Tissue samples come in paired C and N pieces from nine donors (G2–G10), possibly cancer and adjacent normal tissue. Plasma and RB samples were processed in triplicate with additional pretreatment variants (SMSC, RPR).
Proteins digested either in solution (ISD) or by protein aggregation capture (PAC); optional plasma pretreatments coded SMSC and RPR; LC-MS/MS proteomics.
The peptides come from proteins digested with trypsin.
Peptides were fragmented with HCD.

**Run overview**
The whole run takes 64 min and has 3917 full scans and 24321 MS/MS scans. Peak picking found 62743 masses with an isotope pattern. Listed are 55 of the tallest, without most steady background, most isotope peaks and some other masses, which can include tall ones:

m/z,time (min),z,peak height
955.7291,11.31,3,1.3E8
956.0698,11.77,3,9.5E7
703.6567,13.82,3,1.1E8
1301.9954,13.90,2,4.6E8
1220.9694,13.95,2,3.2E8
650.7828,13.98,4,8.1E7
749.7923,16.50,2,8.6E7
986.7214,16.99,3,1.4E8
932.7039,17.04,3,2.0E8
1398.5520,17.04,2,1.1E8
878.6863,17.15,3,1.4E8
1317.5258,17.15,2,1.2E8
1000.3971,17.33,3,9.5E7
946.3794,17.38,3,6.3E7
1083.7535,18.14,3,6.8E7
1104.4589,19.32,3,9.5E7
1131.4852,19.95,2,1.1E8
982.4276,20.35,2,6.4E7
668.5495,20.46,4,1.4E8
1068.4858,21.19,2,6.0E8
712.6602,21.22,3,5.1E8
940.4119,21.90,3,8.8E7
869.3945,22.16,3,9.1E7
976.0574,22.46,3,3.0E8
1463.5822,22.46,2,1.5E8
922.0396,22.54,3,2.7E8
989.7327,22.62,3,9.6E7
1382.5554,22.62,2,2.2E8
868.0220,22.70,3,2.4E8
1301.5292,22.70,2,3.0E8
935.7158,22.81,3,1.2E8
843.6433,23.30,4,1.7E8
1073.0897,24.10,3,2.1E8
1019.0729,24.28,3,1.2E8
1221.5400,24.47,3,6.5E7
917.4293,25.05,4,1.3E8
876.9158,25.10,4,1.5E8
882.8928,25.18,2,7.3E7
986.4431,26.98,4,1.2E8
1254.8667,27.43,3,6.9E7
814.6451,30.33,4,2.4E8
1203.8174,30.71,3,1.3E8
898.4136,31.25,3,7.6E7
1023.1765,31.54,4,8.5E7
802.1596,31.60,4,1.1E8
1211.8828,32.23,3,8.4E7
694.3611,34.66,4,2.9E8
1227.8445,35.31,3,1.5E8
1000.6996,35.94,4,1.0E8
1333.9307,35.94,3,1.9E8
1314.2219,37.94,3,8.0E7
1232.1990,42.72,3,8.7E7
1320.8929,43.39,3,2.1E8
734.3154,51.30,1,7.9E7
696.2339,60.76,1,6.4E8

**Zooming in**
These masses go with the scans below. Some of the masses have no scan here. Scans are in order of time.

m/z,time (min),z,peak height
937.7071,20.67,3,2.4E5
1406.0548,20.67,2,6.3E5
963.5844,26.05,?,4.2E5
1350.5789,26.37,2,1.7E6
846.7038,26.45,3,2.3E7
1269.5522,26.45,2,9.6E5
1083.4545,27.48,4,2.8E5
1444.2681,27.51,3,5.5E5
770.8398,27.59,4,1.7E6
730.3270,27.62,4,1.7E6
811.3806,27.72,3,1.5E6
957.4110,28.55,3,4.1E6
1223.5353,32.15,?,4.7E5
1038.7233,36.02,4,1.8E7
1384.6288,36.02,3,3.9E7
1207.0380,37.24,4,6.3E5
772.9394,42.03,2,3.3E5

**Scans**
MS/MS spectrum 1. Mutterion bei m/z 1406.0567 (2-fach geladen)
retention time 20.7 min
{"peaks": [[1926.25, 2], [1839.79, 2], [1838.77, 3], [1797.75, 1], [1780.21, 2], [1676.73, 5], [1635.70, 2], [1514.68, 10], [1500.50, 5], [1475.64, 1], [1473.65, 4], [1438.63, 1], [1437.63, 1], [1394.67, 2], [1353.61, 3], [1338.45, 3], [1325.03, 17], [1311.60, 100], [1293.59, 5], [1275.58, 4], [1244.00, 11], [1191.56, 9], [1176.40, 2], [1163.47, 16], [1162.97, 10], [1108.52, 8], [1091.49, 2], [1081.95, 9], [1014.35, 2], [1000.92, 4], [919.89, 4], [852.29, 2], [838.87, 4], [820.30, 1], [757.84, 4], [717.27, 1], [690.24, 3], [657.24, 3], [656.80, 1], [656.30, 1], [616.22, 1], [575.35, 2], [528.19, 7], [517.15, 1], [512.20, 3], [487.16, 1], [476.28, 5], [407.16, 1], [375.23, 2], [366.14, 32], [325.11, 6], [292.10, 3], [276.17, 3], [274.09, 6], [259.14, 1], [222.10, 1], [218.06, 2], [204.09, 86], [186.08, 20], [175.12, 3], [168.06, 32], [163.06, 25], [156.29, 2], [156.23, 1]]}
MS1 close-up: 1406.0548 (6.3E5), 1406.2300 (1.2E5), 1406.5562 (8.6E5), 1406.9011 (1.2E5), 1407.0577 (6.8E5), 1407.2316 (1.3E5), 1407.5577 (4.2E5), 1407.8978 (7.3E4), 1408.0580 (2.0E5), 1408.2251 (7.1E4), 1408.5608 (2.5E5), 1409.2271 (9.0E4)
Shortlist:
1. GC(+57.02)MANVTVTR, glycosylated (about 1703 Da of glycan, composition uncertain) 90%
Peak annotations:
1311.60,Y1
204.09,oxonium HexNAc
366.14,oxonium HexHexNAc
168.06,oxonium HexNAc-2H2O
186.08,oxonium HexNAc-H2O
1514.68,Y2
1108.52,Y0
528.19,oxonium Hex2HexNAc
1676.73,Y3
476.28,y4
1000.92,Y5 2+
757.84,Y2 2+
919.89,Y4 2+
838.87,Y3 2+
175.12,y1
276.17,y2
1838.77,Y4
218.06,b2
575.35,y5
375.23,y3
517.15,b5-NH3
616.22,b6-NH3
656.80,Y1 2+ iso1
656.30,Y1 2+
259.14,y2-NH3
717.27,b7-NH3

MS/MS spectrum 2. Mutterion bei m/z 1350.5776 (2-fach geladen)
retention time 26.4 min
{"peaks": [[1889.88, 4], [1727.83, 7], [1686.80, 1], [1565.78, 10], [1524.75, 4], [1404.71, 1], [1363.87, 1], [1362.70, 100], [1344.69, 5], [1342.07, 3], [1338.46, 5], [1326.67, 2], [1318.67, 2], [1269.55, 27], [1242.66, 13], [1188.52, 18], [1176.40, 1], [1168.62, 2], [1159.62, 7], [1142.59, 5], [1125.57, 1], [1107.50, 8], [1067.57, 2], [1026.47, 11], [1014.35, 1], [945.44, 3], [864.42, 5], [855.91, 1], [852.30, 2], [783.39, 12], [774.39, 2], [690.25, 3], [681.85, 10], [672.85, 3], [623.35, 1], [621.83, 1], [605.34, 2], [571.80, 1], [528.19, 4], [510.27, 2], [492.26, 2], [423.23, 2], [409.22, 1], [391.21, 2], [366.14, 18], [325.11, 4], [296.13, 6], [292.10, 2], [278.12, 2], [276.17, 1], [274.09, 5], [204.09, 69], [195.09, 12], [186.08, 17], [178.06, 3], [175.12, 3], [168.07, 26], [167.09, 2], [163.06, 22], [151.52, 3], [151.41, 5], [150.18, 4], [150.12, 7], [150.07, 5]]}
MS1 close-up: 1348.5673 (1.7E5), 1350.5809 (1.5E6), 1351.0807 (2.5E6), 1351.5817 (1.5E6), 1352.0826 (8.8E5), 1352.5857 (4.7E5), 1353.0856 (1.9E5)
Shortlist:
1. GHTLTLNFTR plus an N-glycan near 1541 Da; its composition is open 90%
Peak annotations:
1362.70,Y1
204.09,oxonium HexNAc
168.07,oxonium HexNAc-2H2O
366.14,oxonium HexHexNAc
186.08,oxonium HexNAc-H2O
783.39,Y2 2+
195.09,b2
1026.47,Y5 2+
681.85,Y1 2+
1565.78,Y2
1159.62,Y0
1727.83,Y3
296.13,b3
864.42,Y3 2+
1889.88,Y4
528.19,oxonium Hex2HexNAc
945.44,Y4 2+
175.12,y1
167.09,a2
278.12,b3-H2O
510.27,b5
605.34,b6-H2O
391.21,b4-H2O
492.26,b5-H2O
423.23,y3
276.17,y2
623.35,b6
409.22,b4

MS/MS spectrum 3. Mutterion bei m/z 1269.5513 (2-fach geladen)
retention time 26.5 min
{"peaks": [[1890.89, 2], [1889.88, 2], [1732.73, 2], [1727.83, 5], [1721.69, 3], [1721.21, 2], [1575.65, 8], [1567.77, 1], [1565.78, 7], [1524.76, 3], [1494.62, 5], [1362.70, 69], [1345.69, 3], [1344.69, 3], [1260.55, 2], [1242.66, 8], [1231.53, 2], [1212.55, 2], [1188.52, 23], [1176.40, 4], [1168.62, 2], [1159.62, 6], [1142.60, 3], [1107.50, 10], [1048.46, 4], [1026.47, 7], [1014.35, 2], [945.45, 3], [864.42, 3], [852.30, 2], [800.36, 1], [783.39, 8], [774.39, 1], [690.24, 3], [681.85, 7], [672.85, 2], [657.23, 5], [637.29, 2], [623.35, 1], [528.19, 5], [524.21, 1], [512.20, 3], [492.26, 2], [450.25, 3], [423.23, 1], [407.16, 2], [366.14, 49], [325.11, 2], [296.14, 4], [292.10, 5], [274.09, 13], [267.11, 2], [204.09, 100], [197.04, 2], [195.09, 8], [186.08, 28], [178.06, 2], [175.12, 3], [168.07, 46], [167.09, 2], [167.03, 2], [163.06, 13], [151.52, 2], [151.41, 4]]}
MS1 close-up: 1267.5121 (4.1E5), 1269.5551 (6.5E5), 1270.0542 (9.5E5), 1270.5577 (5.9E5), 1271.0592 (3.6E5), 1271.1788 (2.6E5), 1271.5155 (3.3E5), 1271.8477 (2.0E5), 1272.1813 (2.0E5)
Shortlist:
1. GHTLTLNFTR with an N-glycan of about 1378 Da, composition not settled 90%
Peak annotations:
204.09,oxonium HexNAc
1362.70,Y1
366.14,oxonium HexHexNAc
168.07,oxonium HexNAc-2H2O
186.08,oxonium HexNAc-H2O
195.09,b2
783.39,Y2 2+
1565.78,Y2
1026.47,Y5 2+
681.85,Y1 2+
1159.62,Y0
528.19,oxonium Hex2HexNAc
1727.83,Y3
296.14,b3
864.42,Y3 2+
175.12,y1
945.45,Y4 2+
1890.89,Y4 iso1
167.09,a2
1889.88,Y4
492.26,b5-H2O
623.35,b6
423.23,y3

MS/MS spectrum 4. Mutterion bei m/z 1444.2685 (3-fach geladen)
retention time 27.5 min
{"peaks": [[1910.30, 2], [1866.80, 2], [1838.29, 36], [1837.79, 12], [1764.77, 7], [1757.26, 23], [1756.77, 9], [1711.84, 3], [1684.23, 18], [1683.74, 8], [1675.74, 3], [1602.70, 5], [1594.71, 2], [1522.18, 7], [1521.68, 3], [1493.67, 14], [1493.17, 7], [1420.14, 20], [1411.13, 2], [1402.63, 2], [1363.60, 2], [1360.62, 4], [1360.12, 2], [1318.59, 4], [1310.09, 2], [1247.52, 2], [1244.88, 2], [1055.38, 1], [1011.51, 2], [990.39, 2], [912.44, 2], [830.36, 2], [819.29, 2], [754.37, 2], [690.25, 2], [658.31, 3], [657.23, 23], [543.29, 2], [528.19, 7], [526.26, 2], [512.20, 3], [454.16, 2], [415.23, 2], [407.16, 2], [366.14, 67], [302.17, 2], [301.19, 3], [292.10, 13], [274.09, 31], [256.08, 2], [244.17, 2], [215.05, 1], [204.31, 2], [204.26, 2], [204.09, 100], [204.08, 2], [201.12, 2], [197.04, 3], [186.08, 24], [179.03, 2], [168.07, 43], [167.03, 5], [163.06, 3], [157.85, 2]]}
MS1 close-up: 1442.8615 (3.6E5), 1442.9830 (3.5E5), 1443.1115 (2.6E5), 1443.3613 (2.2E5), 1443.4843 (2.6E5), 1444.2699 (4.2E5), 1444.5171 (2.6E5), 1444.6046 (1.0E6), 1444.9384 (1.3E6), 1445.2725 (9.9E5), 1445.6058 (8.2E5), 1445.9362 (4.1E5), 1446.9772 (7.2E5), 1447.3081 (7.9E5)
Shortlist:
1. TVTISDHGTVTYN(+1694.60)GSIC(+57.02)GDDQNGPK 90%
Peak annotations:
204.09,oxonium HexNAc
366.14,oxonium HexHexNAc
168.07,oxonium HexNAc-2H2O
274.09,oxonium NeuAc-H2O
186.08,oxonium HexNAc-H2O
657.23,oxonium HexHexNAcNeuAc
1420.14,Y1 2+
1684.23,Y4 2+ iso1
1493.67,Y1+Fuc 2+ iso1
292.10,oxonium NeuAc
1683.74,Y4 2+
1522.18,Y2 2+ iso1
528.19,oxonium Hex2HexNAc
1493.17,Y1+Fuc 2+
1764.77,Y5 2+
1602.70,Y3 2+
1318.59,Y0 2+
1521.68,Y2 2+
512.20,oxonium HexHexNAcFuc
301.19,y3
658.31,y6
543.29,y5
990.39,y9
1594.71,Y2+Fuc 2+
754.37,b7
1011.51,b10
415.23,y4
830.36,y8
526.26,y5-NH3
1247.52,y12
302.17,b3
201.12,b2
244.17,y2
912.44,b9

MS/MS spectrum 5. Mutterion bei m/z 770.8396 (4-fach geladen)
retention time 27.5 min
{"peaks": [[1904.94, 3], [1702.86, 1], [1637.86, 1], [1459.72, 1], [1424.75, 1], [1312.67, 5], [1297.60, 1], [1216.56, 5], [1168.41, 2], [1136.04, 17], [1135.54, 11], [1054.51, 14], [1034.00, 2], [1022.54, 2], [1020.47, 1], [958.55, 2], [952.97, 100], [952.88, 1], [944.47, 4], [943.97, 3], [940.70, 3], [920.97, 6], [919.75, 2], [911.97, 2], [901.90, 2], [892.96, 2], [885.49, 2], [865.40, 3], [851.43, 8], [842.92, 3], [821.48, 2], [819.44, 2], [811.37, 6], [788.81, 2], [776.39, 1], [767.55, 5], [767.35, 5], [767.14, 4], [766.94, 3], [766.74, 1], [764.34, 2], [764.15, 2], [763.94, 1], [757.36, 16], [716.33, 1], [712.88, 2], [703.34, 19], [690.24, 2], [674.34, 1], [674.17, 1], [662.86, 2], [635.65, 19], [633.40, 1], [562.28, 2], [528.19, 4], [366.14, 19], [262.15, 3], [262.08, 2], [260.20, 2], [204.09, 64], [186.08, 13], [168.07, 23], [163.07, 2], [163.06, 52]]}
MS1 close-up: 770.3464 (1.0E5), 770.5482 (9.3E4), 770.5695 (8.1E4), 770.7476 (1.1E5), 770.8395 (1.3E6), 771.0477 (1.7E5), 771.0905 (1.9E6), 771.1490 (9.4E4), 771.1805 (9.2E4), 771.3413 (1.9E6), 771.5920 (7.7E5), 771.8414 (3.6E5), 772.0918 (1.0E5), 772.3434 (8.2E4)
Shortlist:
1. YN(+1378.48)TSTLHHDIM(+15.99)LLK 90%
Peak annotations:
952.97,Y1 2+
204.09,oxonium HexNAc
168.07,oxonium HexNAc-2H2O
635.65,Y1 3+
703.34,Y2 3+
366.14,oxonium HexHexNAc
1136.04,Y3 2+ iso1
757.36,Y3 3+
1054.51,Y2 2+
186.08,oxonium HexNAc-H2O
1135.54,Y3 2+
851.43,Y0 2+
811.37,Y4 3+
1216.56,Y4 2+
528.19,oxonium Hex2HexNAc
865.40,Y5 3+
1904.94,Y1
1022.54,y8
958.55,y8-CH4SO
712.88,y12 2+
260.20,y2
885.49,y7
821.48,y7-CH4SO
1424.75,y12
1297.60,Y5 2+
633.40,y5

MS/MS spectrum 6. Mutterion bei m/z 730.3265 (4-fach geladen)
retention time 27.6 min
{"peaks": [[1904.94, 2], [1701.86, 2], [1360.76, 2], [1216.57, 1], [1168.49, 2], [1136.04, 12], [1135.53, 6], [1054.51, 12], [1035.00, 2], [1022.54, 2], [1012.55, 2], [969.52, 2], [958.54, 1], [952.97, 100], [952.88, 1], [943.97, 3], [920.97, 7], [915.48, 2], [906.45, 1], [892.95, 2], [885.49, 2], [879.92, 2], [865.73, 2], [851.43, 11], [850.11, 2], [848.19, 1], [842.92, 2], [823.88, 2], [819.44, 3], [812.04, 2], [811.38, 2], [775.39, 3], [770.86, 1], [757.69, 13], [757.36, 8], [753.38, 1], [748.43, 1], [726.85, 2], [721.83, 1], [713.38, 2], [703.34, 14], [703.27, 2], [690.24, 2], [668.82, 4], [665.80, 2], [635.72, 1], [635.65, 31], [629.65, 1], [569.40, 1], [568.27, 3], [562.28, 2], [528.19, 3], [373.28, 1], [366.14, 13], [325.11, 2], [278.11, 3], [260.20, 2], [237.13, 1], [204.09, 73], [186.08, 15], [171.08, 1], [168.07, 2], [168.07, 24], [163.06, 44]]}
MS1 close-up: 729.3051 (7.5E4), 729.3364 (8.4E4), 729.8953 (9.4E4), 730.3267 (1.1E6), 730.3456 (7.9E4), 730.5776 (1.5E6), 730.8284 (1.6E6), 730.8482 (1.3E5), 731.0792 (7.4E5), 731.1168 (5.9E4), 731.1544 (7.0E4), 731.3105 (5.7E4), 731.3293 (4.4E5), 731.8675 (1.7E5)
Shortlist:
1. YN(+1216.42)TSTLHHDIM(+15.99)LLK 90%
Peak annotations:
952.97,Y1 2+
204.09,oxonium HexNAc
635.65,Y1 3+
168.07,oxonium HexNAc-2H2O
186.08,oxonium HexNAc-H2O
703.34,Y2 3+
757.69,Y3 3+ iso1
366.14,oxonium HexHexNAc
1054.51,Y2 2+
1136.04,Y3 2+ iso1
851.43,Y0 2+
757.36,Y3 3+
1135.53,Y3 2+
568.27,Y3 4+
278.11,b2
528.19,oxonium Hex2HexNAc
1022.54,y8
1701.86,Y0
260.20,y2
885.49,y7
811.38,Y4 3+
1360.76,y12-CH4SO
1904.94,Y1
569.40,y5-CH4SO
373.28,y3
958.54,y8-CH4SO
748.43,y6
1216.57,Y4 2+
721.83,b12 2+

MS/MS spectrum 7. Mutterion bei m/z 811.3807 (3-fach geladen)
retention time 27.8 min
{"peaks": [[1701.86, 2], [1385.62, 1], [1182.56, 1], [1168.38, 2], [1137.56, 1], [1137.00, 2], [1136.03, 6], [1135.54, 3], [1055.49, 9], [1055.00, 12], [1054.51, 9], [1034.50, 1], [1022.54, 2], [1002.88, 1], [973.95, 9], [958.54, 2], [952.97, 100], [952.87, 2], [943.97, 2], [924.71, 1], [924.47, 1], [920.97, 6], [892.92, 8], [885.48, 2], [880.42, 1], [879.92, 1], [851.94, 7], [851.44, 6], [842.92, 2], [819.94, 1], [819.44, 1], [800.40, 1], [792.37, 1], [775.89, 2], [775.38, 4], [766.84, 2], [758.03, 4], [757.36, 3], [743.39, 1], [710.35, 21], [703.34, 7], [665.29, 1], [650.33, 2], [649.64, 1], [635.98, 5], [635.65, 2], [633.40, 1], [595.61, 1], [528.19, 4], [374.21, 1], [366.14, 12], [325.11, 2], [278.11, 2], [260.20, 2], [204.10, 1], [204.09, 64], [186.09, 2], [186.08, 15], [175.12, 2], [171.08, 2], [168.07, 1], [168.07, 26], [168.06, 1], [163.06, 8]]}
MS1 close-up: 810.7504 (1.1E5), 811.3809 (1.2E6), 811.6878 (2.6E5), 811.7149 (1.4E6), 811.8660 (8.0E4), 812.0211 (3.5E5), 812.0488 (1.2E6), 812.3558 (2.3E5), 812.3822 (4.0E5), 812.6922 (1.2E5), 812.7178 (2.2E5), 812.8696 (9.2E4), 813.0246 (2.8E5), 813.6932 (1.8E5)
Shortlist:
1. YN(+730.26)TSTLHHDIM(+15.99)LLK 90%
Peak annotations:
952.97,Y1 2+
204.09,oxonium HexNAc
168.07,oxonium HexNAc-2H2O
186.08,oxonium HexNAc-H2O
366.14,oxonium HexHexNAc
1054.51,Y2 2+
703.34,Y2 3+
851.94,Y0 2+ iso1
851.44,Y0 2+
528.19,oxonium Hex2HexNAc
1135.54,Y3 2+
757.36,Y3 3+
260.20,y2
1022.54,y8
278.11,b2
958.54,y8-CH4SO
635.65,Y1 3+
1701.86,Y0
885.48,y7
1182.56,b10
633.40,y5
665.29,b11 2+
374.21,internal IM(+15.99)L

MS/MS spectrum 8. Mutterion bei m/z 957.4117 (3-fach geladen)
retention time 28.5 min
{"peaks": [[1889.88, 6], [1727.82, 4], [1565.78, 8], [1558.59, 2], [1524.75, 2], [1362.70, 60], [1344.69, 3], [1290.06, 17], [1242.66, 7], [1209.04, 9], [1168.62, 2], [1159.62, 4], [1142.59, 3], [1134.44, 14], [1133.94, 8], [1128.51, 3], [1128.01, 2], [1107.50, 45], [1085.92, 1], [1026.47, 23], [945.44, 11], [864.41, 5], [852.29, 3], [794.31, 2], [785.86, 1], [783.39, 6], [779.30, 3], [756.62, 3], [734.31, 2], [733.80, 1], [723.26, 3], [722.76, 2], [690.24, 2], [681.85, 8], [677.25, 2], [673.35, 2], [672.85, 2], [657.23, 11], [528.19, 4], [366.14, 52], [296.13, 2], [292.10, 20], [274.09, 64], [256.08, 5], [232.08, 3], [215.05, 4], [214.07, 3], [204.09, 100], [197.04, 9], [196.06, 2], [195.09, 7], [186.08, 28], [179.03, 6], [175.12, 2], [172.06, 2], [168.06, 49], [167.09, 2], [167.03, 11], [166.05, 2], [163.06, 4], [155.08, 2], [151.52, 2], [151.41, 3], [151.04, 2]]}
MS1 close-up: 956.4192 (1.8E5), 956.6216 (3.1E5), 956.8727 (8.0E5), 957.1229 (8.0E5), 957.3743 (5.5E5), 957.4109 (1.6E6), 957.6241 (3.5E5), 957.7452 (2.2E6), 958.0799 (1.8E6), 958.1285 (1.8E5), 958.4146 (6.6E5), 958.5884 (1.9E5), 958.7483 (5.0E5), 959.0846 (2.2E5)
Shortlist:
1. GHTLTLN(+1710.60)FTR 90%
Peak annotations:
204.09,oxonium HexNAc
274.09,oxonium NeuAc-H2O
1362.70,Y1
366.14,oxonium HexHexNAc
168.06,oxonium HexNAc-2H2O
186.08,oxonium HexNAc-H2O
1026.47,Y5 2+
292.10,oxonium NeuAc
945.44,Y4 2+
657.23,oxonium HexHexNAcNeuAc
681.85,Y1 2+
1565.78,Y2
195.09,b2
1889.88,Y4
783.39,Y2 2+
864.41,Y3 2+
1159.62,Y0
1727.82,Y3
528.19,oxonium Hex2HexNAc
296.13,b3
175.12,y1
167.09,a2

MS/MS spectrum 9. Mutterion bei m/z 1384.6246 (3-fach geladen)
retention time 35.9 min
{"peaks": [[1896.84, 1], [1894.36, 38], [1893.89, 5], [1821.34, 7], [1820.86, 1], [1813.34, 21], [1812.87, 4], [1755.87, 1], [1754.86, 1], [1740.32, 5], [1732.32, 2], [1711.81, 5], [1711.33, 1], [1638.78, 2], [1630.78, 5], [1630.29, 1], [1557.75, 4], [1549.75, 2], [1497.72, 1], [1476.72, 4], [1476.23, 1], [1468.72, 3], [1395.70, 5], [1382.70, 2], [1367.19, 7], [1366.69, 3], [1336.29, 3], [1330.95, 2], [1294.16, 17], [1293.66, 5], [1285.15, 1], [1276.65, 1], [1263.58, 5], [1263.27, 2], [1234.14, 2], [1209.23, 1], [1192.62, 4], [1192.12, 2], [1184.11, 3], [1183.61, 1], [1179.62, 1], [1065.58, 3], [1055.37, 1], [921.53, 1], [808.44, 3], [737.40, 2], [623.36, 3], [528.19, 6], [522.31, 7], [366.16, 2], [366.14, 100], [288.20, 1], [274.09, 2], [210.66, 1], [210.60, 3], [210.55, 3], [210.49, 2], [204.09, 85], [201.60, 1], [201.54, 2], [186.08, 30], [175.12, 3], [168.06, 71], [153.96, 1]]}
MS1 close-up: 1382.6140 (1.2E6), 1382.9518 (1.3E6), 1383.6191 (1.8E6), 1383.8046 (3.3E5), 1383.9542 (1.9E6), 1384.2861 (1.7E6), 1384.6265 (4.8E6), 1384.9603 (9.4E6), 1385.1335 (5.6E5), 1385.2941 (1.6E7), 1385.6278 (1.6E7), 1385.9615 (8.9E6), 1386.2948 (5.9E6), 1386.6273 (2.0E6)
Shortlist:
1. LGLSFNSISAVDN(+1768.64)GSLANTPHLR 90%
Peak annotations:
366.14,oxonium HexHexNAc
204.09,oxonium HexNAc
168.06,oxonium HexNAc-2H2O
186.08,oxonium HexNAc-H2O
522.31,y4
1367.19,Y1+Fuc 2+ iso1
528.19,oxonium Hex2HexNAc
1293.66,Y1 2+
1192.62,Y0 2+ iso1
175.12,y1
808.44,y7
1065.58,y10
1366.69,Y1+Fuc 2+
623.36,y5
737.40,y6
1192.12,Y0 2+
288.20,y2
921.53,y8
1276.65,y12-H2O
1179.62,y11
1476.23,Y3 2+

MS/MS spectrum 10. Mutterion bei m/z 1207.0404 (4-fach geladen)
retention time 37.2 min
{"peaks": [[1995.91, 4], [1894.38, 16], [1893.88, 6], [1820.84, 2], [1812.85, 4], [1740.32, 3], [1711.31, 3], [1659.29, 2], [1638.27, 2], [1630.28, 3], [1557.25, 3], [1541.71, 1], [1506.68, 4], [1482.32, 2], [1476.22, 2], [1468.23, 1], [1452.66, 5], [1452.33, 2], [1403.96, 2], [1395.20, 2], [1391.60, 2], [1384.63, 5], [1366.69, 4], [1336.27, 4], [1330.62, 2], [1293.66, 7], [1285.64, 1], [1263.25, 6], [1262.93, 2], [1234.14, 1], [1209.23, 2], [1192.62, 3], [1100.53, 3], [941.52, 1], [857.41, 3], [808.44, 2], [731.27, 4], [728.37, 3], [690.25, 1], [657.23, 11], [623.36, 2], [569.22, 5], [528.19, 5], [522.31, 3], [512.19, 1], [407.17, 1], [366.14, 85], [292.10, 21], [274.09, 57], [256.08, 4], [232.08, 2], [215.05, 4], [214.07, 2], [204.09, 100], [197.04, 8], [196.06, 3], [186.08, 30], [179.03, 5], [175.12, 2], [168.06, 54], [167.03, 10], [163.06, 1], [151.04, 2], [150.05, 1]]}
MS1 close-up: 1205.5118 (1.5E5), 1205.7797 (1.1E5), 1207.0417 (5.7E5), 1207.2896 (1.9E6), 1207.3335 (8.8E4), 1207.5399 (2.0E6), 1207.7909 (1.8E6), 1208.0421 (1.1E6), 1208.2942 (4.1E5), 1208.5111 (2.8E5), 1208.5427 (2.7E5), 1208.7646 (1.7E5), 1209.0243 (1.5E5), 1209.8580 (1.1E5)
Shortlist: unidentified

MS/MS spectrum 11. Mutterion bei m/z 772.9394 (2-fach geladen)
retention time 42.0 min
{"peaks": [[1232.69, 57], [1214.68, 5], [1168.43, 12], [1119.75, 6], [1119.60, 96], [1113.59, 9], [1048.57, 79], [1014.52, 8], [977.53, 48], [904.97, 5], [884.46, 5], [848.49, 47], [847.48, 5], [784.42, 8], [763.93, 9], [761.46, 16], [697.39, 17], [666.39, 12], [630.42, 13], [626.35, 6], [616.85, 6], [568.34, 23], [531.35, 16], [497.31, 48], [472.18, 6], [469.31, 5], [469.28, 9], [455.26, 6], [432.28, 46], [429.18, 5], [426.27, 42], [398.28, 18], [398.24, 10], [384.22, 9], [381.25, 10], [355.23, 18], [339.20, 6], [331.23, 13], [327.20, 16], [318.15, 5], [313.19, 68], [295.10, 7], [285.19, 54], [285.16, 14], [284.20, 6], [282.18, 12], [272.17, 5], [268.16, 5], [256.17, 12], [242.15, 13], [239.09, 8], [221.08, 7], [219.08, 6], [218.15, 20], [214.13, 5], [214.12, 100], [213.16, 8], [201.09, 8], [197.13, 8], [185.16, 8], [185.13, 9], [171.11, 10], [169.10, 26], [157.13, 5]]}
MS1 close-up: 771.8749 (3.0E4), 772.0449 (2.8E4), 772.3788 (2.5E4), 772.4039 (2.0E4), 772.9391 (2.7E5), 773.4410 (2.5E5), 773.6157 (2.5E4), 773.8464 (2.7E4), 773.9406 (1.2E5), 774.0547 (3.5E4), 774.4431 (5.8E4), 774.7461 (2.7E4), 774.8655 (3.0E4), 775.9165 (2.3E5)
Shortlist:
1. AAAVLAAESMVVTLAK 99%
Peak annotations:
214.12,b3
1119.60,y11
1048.57,y10
313.19,b4
1232.69,y12
285.19,a4
497.31,b6
977.53,y9
848.49,y8
432.28,y4
426.27,b5
568.34,b7
218.15,y2
355.23,internal AAVL
398.28,a5
697.39,b8
531.35,y5
761.46,y7
331.23,y3
630.42,y6
242.15,internal AAV
256.17,internal LAA
666.39,y13 2+
171.11,internal AV
185.13,internal LA
763.93,prec-H2O 2+
1113.59,b12
784.42,b9
1014.52,b11
201.09,internal AE
185.16,internal VL-CO
213.16,internal VL
219.08,internal SM
284.20,internal AVL
616.85,y12 2+
157.13,internal LA-CO
469.31,a6
1214.68,y12-H2O
318.15,internal SMV

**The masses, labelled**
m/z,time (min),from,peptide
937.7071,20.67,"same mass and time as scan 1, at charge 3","GC(+57.02)MANVTVTR, glycosylated (about 1703 Da of glycan, composition uncertain)"
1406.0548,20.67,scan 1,"GC(+57.02)MANVTVTR with an N-glycan of about 1703 Da, composition not settled"
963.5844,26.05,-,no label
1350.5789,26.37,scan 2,"GHTLTLNFTR, glycosylated (about 1541 Da of glycan, composition uncertain)"
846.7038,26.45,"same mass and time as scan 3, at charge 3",GHTLTLNFTR carrying about 1378 Da of N-glycan of unsettled composition
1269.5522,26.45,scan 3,"GHTLTLNFTR, glycosylated (about 1378 Da of glycan, composition uncertain)"
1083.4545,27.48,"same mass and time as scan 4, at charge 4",TVTISDHGTVTYN(+1694.60)GSIC(+57.02)GDDQNGPK
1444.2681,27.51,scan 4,TVTISDHGTVTYN(+1694.60)GSIC(+57.02)GDDQNGPK
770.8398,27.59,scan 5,YN(+1378.48)TSTLHHDIM(+15.99)LLK
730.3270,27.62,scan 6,YN(+1216.42)TSTLHHDIM(+15.99)LLK
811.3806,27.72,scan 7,YN(+730.26)TSTLHHDIM(+15.99)LLK
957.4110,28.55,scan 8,GHTLTLN(+1710.60)FTR
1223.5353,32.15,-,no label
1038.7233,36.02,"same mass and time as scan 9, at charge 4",LGLSFNSISAVDN(+1768.64)GSLANTPHLR
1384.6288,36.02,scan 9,LGLSFNSISAVDN(+1768.64)GSLANTPHLR
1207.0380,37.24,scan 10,no label
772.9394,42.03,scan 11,AAAVLAAESMVVTLAK